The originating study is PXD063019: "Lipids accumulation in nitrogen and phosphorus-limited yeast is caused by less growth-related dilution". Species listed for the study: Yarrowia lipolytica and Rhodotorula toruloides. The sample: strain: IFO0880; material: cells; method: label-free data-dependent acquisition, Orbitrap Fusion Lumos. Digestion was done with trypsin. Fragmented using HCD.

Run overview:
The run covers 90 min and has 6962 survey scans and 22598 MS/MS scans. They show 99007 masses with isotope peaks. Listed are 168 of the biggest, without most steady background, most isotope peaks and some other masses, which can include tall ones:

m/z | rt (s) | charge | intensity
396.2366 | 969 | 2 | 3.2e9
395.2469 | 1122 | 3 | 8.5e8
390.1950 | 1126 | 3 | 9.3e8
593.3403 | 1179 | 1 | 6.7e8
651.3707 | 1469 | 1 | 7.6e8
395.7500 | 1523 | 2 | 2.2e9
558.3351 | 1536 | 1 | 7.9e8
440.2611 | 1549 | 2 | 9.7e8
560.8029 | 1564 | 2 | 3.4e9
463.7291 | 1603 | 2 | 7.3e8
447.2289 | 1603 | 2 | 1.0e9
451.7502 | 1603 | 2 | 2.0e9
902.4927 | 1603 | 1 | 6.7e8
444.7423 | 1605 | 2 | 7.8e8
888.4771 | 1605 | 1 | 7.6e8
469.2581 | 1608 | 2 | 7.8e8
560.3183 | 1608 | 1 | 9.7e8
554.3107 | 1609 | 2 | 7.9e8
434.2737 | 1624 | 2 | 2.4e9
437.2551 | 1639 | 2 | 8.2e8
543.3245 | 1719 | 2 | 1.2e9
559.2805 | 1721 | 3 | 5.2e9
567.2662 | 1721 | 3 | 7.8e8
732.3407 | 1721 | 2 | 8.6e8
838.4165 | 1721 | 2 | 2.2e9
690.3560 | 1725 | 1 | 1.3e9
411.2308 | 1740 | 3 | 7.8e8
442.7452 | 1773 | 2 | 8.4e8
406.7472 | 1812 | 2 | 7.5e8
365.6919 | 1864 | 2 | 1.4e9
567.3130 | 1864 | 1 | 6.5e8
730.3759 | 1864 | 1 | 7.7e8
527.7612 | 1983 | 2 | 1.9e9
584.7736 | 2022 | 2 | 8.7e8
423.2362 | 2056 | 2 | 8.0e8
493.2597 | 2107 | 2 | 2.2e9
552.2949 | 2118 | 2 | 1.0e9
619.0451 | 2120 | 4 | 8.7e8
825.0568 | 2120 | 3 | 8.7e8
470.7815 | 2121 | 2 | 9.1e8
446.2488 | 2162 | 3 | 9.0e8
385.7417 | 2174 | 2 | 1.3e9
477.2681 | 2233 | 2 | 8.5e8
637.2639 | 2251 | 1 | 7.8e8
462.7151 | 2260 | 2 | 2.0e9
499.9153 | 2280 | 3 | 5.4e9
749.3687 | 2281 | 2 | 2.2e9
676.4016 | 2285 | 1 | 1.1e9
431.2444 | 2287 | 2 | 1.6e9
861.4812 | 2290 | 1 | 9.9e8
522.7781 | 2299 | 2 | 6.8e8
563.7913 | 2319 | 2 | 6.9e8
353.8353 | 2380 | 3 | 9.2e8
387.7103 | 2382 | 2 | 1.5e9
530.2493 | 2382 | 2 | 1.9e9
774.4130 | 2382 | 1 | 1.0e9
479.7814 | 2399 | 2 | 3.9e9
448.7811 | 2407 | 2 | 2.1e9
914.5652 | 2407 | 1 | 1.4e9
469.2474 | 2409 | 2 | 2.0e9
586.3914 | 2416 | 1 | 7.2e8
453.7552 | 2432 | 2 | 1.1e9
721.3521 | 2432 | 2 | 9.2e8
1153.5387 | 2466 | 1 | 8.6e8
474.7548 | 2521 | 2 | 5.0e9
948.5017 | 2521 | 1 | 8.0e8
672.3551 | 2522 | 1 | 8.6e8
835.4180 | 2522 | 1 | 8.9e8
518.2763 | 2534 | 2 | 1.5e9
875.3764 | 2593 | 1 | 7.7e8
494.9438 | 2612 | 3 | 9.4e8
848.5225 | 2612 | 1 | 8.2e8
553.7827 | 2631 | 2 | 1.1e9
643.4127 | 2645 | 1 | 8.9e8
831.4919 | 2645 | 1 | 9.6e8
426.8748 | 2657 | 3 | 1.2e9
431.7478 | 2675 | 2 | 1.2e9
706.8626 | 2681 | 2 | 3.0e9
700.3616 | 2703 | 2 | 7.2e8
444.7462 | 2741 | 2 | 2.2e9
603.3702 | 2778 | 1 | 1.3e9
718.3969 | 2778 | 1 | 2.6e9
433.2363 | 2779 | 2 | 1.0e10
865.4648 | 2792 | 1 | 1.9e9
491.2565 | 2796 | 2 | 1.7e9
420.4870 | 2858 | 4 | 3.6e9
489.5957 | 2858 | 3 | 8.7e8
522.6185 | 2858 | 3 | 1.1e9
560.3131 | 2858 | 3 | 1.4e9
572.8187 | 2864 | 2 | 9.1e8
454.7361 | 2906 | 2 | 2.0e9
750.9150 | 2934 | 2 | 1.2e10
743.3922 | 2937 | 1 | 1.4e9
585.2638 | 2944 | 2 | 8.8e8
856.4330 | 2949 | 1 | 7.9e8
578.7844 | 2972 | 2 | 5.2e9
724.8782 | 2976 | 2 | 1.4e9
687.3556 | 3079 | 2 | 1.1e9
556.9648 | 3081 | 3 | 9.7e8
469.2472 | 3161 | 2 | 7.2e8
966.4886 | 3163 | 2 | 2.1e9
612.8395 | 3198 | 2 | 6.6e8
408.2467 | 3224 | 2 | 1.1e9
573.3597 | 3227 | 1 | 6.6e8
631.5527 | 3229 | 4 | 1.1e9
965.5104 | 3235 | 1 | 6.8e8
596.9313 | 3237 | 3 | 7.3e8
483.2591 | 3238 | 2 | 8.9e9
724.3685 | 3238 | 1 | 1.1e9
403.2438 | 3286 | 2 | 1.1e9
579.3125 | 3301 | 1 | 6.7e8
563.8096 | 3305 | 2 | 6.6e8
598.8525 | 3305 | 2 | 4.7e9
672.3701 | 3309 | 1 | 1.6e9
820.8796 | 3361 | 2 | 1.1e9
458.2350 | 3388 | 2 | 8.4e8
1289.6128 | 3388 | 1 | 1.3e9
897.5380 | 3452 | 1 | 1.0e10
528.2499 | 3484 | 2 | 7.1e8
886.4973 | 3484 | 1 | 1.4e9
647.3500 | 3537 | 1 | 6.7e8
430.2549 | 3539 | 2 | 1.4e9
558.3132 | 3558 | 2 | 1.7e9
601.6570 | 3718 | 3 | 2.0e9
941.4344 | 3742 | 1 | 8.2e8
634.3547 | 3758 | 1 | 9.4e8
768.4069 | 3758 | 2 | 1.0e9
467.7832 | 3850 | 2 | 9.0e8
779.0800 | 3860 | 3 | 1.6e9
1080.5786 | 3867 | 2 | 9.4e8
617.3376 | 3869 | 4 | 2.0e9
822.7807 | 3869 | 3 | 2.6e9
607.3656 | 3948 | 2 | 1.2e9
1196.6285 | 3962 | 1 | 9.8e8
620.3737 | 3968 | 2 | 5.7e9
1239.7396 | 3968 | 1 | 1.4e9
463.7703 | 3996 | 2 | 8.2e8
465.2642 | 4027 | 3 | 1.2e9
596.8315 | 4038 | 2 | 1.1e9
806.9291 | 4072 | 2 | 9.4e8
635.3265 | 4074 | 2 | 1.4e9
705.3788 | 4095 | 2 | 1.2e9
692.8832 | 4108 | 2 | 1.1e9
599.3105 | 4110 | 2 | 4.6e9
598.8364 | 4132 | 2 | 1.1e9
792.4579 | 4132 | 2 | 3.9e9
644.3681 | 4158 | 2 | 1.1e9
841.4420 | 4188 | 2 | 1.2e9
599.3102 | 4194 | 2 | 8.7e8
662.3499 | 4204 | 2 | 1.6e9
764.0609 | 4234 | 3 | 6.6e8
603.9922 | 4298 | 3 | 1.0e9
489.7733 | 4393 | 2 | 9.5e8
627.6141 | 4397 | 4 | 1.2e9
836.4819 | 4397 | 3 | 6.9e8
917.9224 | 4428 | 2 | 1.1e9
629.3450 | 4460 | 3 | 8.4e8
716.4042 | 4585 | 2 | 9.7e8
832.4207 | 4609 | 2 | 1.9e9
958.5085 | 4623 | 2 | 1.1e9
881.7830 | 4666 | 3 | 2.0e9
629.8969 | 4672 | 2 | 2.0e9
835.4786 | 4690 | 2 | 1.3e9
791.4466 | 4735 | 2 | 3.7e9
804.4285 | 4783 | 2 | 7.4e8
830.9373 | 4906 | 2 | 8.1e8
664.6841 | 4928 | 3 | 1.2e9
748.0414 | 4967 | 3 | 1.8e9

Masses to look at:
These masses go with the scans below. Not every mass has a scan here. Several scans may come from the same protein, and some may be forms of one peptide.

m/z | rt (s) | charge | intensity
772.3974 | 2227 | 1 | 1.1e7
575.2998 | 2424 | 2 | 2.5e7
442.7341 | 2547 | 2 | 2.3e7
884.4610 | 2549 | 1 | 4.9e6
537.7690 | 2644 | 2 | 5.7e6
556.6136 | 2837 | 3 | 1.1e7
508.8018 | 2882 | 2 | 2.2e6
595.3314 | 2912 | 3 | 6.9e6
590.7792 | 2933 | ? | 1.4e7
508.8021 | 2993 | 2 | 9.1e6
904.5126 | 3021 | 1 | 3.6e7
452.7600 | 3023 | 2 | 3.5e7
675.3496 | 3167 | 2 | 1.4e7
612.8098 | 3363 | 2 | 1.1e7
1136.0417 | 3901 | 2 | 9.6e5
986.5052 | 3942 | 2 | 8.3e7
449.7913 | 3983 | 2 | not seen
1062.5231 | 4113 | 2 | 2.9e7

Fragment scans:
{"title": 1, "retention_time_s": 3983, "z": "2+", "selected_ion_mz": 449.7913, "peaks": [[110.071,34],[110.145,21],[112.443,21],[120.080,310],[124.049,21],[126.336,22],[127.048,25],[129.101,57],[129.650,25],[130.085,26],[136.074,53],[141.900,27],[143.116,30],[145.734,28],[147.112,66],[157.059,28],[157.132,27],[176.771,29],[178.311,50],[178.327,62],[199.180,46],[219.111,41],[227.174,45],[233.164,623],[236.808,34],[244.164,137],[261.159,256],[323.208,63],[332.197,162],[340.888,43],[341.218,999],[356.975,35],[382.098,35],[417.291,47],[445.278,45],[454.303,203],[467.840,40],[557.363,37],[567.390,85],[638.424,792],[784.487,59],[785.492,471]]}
Peak labels: {"147.112": "y1", "244.164": "y2", "341.218": "y3", "454.303": "y4", "567.390": "y5", "638.424": "y6", "785.492": "y7", "261.159": "b2", "332.197": "b3", "445.278": "b4", "129.101": "y1-H2O", "130.085": "y1-NH3", "323.208": "y3-H2O", "233.164": "a2", "199.180": "internal-IL-CO", "219.111": "internal-FA", "227.174": "internal-IL", "120.080": "imm. F"}
Likeliest peptide: IFAILPPK - firm
Protein: FGENESH: predicted gene_2.151 protein (FGENESH: predicted gene_2.151, A0A0K3CD60)

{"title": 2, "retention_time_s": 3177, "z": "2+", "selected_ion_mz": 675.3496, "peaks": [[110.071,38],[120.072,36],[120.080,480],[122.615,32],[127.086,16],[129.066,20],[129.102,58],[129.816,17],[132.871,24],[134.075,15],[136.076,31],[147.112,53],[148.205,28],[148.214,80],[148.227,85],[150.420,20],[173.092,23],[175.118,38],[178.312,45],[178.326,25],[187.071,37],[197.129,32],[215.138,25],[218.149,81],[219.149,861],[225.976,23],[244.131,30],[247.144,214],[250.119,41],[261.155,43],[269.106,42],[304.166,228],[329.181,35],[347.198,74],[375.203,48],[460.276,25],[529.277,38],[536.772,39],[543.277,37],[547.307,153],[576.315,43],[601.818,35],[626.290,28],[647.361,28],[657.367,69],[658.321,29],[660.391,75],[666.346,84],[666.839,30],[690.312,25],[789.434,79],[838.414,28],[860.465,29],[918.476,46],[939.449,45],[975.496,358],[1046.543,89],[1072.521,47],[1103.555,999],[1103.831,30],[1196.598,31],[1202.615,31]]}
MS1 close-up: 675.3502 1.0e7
Peak labels: {"147.112": "y1", "218.149": "y2", "460.276": "y4", "547.307": "y5", "660.391": "y6", "789.434": "y7", "918.476": "y8", "975.496": "y9", "1046.543": "y10", "1103.555": "y11", "1202.615": "y12", "601.818": "y12 2+", "247.144": "b2", "304.166": "b3", "375.203": "b4", "690.312": "b7", "129.102": "y1-H2O", "329.181": "y3-H2O", "543.277": "y11-H2O 2+", "219.149": "a2", "666.346": "precursor-H2O 2+", "666.839": "precursor-NH3 2+", "129.066": "internal-GA", "187.071": "internal-GE", "120.080": "imm. F"}
Likeliest peptide: FVGAGEEISIEAK - firm
Protein: Mannose-6-phosphate isomerase (FGENESH: predicted gene_1.213, A0A0K3C6T1)

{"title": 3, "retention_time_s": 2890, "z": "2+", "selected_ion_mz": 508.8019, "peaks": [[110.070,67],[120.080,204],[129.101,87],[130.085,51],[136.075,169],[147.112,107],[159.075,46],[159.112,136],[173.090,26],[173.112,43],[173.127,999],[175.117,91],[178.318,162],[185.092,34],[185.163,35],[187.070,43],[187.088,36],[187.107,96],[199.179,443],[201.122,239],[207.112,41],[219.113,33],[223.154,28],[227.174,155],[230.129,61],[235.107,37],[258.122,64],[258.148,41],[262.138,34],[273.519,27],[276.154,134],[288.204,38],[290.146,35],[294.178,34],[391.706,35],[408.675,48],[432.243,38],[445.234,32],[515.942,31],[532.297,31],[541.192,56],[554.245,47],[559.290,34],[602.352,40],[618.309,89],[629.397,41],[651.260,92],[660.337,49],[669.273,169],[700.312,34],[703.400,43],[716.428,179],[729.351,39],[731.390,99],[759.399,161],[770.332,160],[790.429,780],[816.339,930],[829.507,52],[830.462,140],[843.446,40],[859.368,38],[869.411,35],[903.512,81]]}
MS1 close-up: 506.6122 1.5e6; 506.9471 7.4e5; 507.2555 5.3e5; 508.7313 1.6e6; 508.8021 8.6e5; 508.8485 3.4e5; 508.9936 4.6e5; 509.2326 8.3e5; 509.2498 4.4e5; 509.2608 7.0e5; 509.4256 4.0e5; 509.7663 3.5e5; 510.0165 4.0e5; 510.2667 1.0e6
Peak labels: {"147.112": "y1", "262.138": "y2", "432.243": "y4", "602.352": "y6", "703.400": "y7", "790.429": "y8", "903.512": "y9", "227.174": "b2", "129.101": "y1-H2O", "130.085": "y1-NH3", "199.179": "a2"}
Likeliest peptide: IISTGLGLDK - firm
Protein: BY PROTMAP: gi|472586802|gb|EMS24321.1| BRCT domain protein Brc1 [Rhodosporidium toruloides NP11] gi|647398214|emb|CDR41900.1| RHTO0S06e07624g1_1 [Rhodosporidium toruloides] (FGENESH: predicted gene_3.485, A0A0K3CBA2)

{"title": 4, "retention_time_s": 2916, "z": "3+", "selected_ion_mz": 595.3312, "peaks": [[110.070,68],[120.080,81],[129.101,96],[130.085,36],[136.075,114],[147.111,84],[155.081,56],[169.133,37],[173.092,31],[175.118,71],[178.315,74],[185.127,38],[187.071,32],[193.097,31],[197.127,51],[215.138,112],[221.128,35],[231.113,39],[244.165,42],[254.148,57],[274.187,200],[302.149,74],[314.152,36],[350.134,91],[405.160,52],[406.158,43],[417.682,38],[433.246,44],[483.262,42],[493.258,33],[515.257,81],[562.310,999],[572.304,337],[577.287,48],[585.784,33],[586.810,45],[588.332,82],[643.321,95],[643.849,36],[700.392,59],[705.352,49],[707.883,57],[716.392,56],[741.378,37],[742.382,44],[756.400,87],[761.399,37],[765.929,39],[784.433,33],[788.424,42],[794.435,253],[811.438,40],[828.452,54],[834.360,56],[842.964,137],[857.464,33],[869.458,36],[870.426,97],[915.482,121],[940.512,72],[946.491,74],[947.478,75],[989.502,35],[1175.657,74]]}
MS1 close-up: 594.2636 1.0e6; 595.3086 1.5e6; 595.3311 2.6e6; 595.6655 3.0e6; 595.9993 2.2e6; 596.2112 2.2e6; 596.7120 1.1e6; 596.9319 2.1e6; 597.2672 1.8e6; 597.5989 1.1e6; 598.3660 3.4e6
Peak labels: {"147.111": "y1", "700.392": "y6", "828.452": "y7", "483.262": "y8 2+", "1175.657": "y10", "588.332": "y10 2+", "716.392": "y12 2+", "765.929": "y13 2+", "794.435": "y14 2+", "842.964": "y15 2+", "562.310": "y15 3+", "197.127": "b2", "254.148": "b3", "129.101": "y1-H2O", "130.085": "y1-NH3", "811.438": "y7-NH3", "643.849": "y11-NH3 2+", "707.883": "y12-NH3 2+", "169.133": "a2", "110.070": "imm. H"}
Likeliest peptide: VPGVQQPLHQIVH[Oxidation]STK - fair
Protein: Nucleolar GTP-binding protein 2 (FGENESH: predicted gene_5.436, A0A0K3CET4), if the peptide is right

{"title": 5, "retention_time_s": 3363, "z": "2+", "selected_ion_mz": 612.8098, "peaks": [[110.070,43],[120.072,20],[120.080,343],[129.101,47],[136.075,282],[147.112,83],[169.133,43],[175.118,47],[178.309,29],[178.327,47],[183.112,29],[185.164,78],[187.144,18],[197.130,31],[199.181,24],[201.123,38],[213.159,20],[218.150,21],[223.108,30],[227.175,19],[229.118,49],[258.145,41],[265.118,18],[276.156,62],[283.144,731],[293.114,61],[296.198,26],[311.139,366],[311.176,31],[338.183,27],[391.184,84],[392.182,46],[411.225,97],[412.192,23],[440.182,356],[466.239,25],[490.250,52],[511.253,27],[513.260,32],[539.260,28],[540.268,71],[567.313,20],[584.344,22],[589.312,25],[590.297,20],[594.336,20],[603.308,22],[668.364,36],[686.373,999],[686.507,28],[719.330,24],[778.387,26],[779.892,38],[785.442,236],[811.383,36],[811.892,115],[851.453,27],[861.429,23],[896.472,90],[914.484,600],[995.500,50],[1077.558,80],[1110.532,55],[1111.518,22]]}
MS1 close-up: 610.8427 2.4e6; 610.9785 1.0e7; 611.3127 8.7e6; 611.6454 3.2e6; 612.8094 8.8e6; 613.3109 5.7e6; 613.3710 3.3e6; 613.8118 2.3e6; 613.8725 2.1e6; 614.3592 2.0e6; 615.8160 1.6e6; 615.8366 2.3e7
Peak labels: {"147.112": "y1", "276.156": "y2", "391.184": "y3", "490.250": "y4", "589.312": "y5", "686.373": "y6", "785.442": "y7", "914.484": "y8", "1077.558": "y9", "311.139": "b2", "440.182": "b3", "129.101": "y1-H2O", "258.145": "y2-H2O", "668.364": "y6-H2O", "896.472": "y8-H2O", "283.144": "a2", "412.192": "a3", "169.133": "internal-VP-CO", "197.130": "internal-VP", "201.123": "internal-EV-CO", "229.118": "internal-EV", "265.118": "internal-YE-CO", "293.114": "internal-YE", "296.198": "internal-VPV", "392.182": "internal-YEV", "411.225": "internal-PVVD", "540.268": "internal-PVVDE", "120.080": "imm. F", "136.075": "imm. Y"}
Likeliest peptide: FYEVPVVDEK - firm
Protein: Nucleolar GTP-binding protein 2 (FGENESH: predicted gene_5.436, A0A0K3CET4)

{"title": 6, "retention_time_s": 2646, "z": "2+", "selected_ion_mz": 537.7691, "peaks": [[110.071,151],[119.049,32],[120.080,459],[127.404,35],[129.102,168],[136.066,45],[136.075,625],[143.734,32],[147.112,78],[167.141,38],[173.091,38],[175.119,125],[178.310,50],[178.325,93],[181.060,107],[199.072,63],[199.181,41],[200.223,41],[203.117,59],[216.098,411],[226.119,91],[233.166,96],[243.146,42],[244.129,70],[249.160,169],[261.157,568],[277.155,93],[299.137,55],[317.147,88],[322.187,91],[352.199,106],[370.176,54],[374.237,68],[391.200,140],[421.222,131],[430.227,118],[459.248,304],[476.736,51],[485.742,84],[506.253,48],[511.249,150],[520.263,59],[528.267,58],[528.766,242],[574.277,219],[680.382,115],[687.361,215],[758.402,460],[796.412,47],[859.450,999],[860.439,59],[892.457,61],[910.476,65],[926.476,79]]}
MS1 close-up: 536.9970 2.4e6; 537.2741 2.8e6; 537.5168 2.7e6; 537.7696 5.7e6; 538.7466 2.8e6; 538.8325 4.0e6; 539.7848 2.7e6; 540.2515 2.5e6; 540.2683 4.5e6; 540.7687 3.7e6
Peak labels: {"175.119": "y1", "322.187": "y2", "459.248": "y3", "574.277": "y4", "687.361": "y5", "758.402": "y6", "859.450": "y7", "430.227": "y7 2+", "216.098": "b2", "317.147": "b3", "421.222": "y7-H2O 2+", "485.742": "y8-NH3 2+", "199.072": "b2-NH3", "299.137": "b3-H2O", "370.176": "b4-H2O", "528.766": "precursor-H2O 2+", "110.071": "imm. H", "120.080": "imm. F"}
Likeliest peptide: SQTALDHFR - firm
Protein: Nucleolar GTP-binding protein 2 (FGENESH: predicted gene_5.436, A0A0K3CET4)

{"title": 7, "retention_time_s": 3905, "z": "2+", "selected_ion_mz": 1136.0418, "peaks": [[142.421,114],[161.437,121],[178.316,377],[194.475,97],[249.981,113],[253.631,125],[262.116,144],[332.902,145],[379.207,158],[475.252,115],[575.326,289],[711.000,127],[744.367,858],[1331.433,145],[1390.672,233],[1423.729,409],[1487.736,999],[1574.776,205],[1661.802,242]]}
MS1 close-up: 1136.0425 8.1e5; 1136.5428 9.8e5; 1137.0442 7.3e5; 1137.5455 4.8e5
Peak labels: {"379.207": "y3", "575.326": "y5", "1390.672": "y12", "1487.736": "y13", "744.367": "y13 2+", "1574.776": "y14", "1661.802": "y15", "1423.729": "y13-CH4SO"}
Likeliest peptide: MLTYTSSPPSEQIM[Oxidation]NPVGFR - good
Protein: Mannose-6-phosphate isomerase (FGENESH: predicted gene_1.213, A0A0K3C6T1)

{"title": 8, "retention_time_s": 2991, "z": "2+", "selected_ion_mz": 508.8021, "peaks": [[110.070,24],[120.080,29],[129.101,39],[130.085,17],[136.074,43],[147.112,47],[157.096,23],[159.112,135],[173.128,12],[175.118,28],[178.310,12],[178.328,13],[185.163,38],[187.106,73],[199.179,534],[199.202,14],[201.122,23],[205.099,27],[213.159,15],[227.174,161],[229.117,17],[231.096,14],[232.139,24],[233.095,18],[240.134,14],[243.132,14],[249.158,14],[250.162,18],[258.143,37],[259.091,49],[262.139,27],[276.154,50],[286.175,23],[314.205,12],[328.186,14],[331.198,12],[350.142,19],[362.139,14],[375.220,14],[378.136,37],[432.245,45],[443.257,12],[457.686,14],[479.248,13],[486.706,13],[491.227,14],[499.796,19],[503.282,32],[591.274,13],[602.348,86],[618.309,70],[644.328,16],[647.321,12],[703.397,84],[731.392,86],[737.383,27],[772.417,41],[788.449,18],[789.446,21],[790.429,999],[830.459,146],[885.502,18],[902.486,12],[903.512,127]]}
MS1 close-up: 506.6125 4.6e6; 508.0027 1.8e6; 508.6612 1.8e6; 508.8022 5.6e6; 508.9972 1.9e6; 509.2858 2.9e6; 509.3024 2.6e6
Same precursor as scan 3, but 2 min later. Shared peaks include that scan's b2, y1, y2, y4, y6, y7, y8 and y9.
Peak labels: {"147.112": "y1", "262.139": "y2", "375.220": "y3", "432.245": "y4", "602.348": "y6", "703.397": "y7", "790.429": "y8", "903.512": "y9", "227.174": "b2", "314.205": "b3", "129.101": "y1-H2O", "130.085": "y1-NH3", "772.417": "y8-H2O", "885.502": "y9-H2O", "443.257": "y9-H2O 2+", "199.179": "a2", "499.796": "precursor-H2O 2+", "173.128": "internal-IS-CO", "201.122": "internal-IS", "229.117": "internal-LD"}
Likeliest peptide: IISTGLGLDK - firm
Protein: BY PROTMAP: gi|472586802|gb|EMS24321.1| BRCT domain protein Brc1 [Rhodosporidium toruloides NP11] gi|647398214|emb|CDR41900.1| RHTO0S06e07624g1_1 [Rhodosporidium toruloides] (FGENESH: predicted gene_3.485, A0A0K3CBA2)

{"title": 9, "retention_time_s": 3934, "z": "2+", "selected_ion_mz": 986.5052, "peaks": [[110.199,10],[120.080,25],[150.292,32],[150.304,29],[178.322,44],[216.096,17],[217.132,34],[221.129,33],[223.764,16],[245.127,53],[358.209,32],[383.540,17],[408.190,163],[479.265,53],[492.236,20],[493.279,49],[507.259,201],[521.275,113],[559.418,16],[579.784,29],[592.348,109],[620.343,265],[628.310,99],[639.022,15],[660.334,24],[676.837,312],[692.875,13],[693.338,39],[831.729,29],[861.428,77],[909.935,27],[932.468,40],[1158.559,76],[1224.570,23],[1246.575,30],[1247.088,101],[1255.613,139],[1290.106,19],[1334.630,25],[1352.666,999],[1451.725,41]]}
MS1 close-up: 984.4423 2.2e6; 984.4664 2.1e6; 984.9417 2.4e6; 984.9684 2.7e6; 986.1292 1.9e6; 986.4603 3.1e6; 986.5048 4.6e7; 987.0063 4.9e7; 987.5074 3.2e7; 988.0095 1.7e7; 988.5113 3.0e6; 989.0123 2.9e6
Peak labels: {"693.338": "y7", "861.428": "y9", "932.468": "y10", "1158.559": "y12", "579.784": "y12 2+", "1255.613": "y13", "628.310": "y13 2+", "1352.666": "y14", "676.837": "y14 2+", "1451.725": "y15", "358.209": "b3", "521.275": "b4", "620.343": "b5", "493.279": "a4", "592.348": "a5", "217.132": "internal-PF-CO", "245.127": "internal-PF", "408.190": "internal-PFY", "507.259": "internal-PFYV", "120.080": "imm. F"}
Likeliest peptide: IPFYVPPPEAPAPSSSTSK - good
Protein: Nucleolar GTP-binding protein 2 (FGENESH: predicted gene_5.436, A0A0K3CET4)

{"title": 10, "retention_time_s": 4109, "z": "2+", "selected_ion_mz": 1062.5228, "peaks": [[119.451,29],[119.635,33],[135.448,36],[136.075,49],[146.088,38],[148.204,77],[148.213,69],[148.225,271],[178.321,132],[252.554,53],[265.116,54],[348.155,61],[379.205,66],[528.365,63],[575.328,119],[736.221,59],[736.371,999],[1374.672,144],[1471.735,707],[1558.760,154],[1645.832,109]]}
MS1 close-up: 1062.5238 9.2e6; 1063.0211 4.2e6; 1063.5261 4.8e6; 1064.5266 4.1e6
Peak labels: {"379.205": "y3", "575.328": "y5", "1374.672": "y12", "1471.735": "y13", "736.371": "y13 2+", "1558.760": "y14", "265.116": "internal-TY", "136.075": "imm. Y"}
Likeliest peptide: LTYTSSPPSEQIMNPVGFR - good
Protein: Mannose-6-phosphate isomerase (FGENESH: predicted gene_1.213, A0A0K3C6T1)

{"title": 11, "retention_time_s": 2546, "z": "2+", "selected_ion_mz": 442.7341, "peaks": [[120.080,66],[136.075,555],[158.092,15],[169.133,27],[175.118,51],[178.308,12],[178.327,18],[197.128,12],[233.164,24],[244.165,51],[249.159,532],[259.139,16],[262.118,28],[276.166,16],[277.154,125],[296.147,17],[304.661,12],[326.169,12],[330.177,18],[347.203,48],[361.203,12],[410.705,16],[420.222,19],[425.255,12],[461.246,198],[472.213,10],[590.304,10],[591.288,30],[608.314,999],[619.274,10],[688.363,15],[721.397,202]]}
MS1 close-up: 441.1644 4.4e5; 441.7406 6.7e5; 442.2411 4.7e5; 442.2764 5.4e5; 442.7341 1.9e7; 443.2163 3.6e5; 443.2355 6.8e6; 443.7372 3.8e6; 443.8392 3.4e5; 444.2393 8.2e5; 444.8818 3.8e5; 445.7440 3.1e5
Peak labels: {"175.118": "y1", "276.166": "y2", "347.203": "y3", "461.246": "y4", "608.314": "y5", "304.661": "y5 2+", "721.397": "y6", "361.203": "y6 2+", "277.154": "b2", "158.092": "y1-NH3", "330.177": "y3-NH3", "590.304": "y5-H2O", "296.147": "y5-NH3 2+", "591.288": "b5-H2O", "249.159": "a2", "262.118": "internal-FN", "120.080": "imm. F", "136.075": "imm. Y"}
Likeliest peptide: YLFNATR - firm
Protein: Nucleolar GTP-binding protein 2 (FGENESH: predicted gene_5.436, A0A0K3CET4)

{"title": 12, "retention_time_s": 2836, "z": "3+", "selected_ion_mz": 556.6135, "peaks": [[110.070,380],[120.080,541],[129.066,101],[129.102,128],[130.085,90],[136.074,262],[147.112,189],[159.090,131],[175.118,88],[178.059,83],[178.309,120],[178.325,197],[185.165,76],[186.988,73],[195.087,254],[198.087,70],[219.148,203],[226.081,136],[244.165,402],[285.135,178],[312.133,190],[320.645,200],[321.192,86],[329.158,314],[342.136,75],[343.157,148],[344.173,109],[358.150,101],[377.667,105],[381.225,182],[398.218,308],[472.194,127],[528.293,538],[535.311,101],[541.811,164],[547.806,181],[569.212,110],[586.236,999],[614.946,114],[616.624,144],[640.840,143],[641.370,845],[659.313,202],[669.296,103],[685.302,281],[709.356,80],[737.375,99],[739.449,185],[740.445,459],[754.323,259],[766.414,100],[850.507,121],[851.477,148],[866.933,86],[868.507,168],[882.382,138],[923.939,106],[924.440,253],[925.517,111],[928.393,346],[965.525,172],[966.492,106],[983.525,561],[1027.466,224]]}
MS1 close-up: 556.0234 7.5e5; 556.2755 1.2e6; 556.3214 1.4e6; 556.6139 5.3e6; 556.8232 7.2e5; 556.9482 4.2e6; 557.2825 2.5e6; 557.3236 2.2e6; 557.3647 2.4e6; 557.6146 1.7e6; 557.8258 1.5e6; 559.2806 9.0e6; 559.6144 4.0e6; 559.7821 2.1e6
Peak labels: nothing assigned
Likeliest peptide: unassigned

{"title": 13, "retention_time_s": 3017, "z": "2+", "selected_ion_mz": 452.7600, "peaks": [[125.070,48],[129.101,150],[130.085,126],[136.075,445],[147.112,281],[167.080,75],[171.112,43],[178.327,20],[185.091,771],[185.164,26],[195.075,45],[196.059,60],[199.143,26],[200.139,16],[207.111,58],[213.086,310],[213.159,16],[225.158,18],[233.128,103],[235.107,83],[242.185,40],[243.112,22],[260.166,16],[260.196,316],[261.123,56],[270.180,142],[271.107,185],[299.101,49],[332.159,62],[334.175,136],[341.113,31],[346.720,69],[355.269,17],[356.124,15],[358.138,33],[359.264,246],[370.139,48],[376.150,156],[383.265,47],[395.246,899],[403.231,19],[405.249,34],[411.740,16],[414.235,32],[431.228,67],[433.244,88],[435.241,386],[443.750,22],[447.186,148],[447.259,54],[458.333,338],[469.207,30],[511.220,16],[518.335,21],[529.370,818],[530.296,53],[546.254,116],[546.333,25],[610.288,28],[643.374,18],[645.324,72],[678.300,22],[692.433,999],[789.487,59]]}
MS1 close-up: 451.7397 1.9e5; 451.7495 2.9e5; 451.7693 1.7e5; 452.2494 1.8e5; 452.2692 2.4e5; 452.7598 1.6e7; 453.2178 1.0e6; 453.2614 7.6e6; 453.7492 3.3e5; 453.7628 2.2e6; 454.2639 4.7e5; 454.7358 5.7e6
Peak labels: {"147.112": "y1", "260.196": "y2", "359.264": "y3", "458.333": "y4", "529.370": "y5", "692.433": "y6", "346.720": "y6 2+", "789.487": "y7", "395.246": "y7 2+", "213.086": "b2", "376.150": "b3", "447.186": "b4", "546.254": "b5", "645.324": "b6", "129.101": "y1-H2O", "130.085": "y1-NH3", "242.185": "y2-H2O", "195.075": "b2-H2O", "358.138": "b3-H2O", "185.091": "a2", "443.750": "precursor-H2O 2+", "171.112": "internal-AV", "185.164": "internal-VL-CO", "199.143": "internal-VV", "207.111": "internal-YA-CO", "213.159": "internal-VL", "233.128": "internal-PY-CO", "235.107": "internal-YA", "261.123": "internal-PY", "270.180": "internal-AVV", "332.159": "internal-PYA", "334.175": "internal-YAV", "383.265": "internal-AVVL", "431.228": "internal-PYAV", "433.244": "internal-YAVV", "530.296": "internal-PYAVV", "136.075": "imm. Y"}
Likeliest peptide: DPYAVVLK - firm
Protein: Nucleolar GTP-binding protein 2 (FGENESH: predicted gene_5.436, A0A0K3CET4)

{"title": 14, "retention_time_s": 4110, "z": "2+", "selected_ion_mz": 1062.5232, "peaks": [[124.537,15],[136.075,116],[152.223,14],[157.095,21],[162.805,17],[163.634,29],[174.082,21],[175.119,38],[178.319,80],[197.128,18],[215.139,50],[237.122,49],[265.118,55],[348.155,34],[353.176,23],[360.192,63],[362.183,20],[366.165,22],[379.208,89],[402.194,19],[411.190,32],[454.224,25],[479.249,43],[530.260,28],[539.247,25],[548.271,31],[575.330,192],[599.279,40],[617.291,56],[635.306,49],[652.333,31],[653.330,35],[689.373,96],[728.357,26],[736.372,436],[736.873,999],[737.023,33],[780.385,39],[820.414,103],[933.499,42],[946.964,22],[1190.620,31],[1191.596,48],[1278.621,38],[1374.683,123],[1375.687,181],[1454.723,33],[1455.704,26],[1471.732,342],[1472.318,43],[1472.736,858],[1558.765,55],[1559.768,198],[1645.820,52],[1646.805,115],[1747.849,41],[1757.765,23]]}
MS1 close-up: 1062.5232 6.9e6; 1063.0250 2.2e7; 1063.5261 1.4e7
Same precursor as scan 10 and at about the same time. Shared peaks include scan 10's y3, y5, y12, y13, y13 2+ and y14.
Peak labels: {"175.119": "y1", "379.208": "y3", "575.330": "y5", "689.373": "y6", "820.414": "y7", "933.499": "y8", "1374.683": "y12", "1471.732": "y13", "736.372": "y13 2+", "1558.765": "y14", "215.139": "b2", "479.249": "b4", "362.183": "y3-NH3", "197.128": "b2-H2O", "360.192": "b3-H2O", "548.271": "b5-H2O", "635.306": "b6-H2O", "157.095": "internal-VG", "237.122": "internal-TY-CO", "265.118": "internal-TY", "348.155": "internal-TYT-H2O", "366.165": "internal-TYT", "411.190": "internal-PPSE", "539.247": "internal-PPSEQ", "652.333": "internal-PPSEQI", "136.075": "imm. Y", "1375.687": "y12 13C"}
Likeliest peptide: LTYTSSPPSEQIMNPVGFR - firm
Protein: Mannose-6-phosphate isomerase (FGENESH: predicted gene_1.213, A0A0K3C6T1)

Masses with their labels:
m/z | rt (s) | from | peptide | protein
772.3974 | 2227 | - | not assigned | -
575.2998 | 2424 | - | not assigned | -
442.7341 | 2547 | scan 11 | YLFNATR | Nucleolar GTP-binding protein 2 (A0A0K3CET4)
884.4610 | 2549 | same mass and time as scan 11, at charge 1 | YLFNATR | Nucleolar GTP-binding protein 2 (A0A0K3CET4)
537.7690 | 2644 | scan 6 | SQTALDHFR | Nucleolar GTP-binding protein 2 (A0A0K3CET4)
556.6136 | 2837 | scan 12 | not assigned | -
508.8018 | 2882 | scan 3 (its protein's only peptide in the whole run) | IISTGLGLDK | BY PROTMAP: gi|472586802|gb|EMS24321.1| BRCT domain protein Brc1 [Rhodosporidium toruloides NP11] gi|647398214|emb|CDR41900.1| RHTO0S06e07624g1_1 [Rhodosporidium toruloides] (A0A0K3CBA2) (rests on one peptide)
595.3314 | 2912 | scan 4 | VPGVQQPLHQIVH[Oxidation]STK (uncertain) | Nucleolar GTP-binding protein 2 (A0A0K3CET4), if the peptide is right
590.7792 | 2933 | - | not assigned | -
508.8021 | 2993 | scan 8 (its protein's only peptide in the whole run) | IISTGLGLDK | BY PROTMAP: gi|472586802|gb|EMS24321.1| BRCT domain protein Brc1 [Rhodosporidium toruloides NP11] gi|647398214|emb|CDR41900.1| RHTO0S06e07624g1_1 [Rhodosporidium toruloides] (A0A0K3CBA2) (rests on one peptide)
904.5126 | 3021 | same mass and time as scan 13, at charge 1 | DPYAVVLK | Nucleolar GTP-binding protein 2 (A0A0K3CET4)
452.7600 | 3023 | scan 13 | DPYAVVLK | Nucleolar GTP-binding protein 2 (A0A0K3CET4)
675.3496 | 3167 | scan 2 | FVGAGEEISIEAK | Mannose-6-phosphate isomerase (A0A0K3C6T1)
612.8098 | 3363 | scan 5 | FYEVPVVDEK | Nucleolar GTP-binding protein 2 (A0A0K3CET4)
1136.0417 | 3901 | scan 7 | MLTYTSSPPSEQIM[Oxidation]NPVGFR | Mannose-6-phosphate isomerase (A0A0K3C6T1)
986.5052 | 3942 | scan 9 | IPFYVPPPEAPAPSSSTSK | Nucleolar GTP-binding protein 2 (A0A0K3CET4)
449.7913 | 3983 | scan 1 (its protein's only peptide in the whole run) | IFAILPPK | FGENESH: predicted gene_2.151 protein (A0A0K3CD60) (rests on one peptide)
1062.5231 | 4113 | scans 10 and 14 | LTYTSSPPSEQIMNPVGFR | Mannose-6-phosphate isomerase (A0A0K3C6T1)

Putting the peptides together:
- Scans 2, 7, 10 and 14: 3 peptides of Mannose-6-phosphate isomerase (FGENESH: predicted gene_1.213, A0A0K3C6T1). These scans cover residues 311-330 and 400-412 of its 425 residues.
- Scans 5, 6, 9, 11 and 13: 5 peptides of Nucleolar GTP-binding protein 2 (FGENESH: predicted gene_5.436, A0A0K3CET4). These scans cover residues 205-213, 222-229, 595-613, 977-983 and 1011-1020 of its 1427 residues. Scan 4 may belong here too.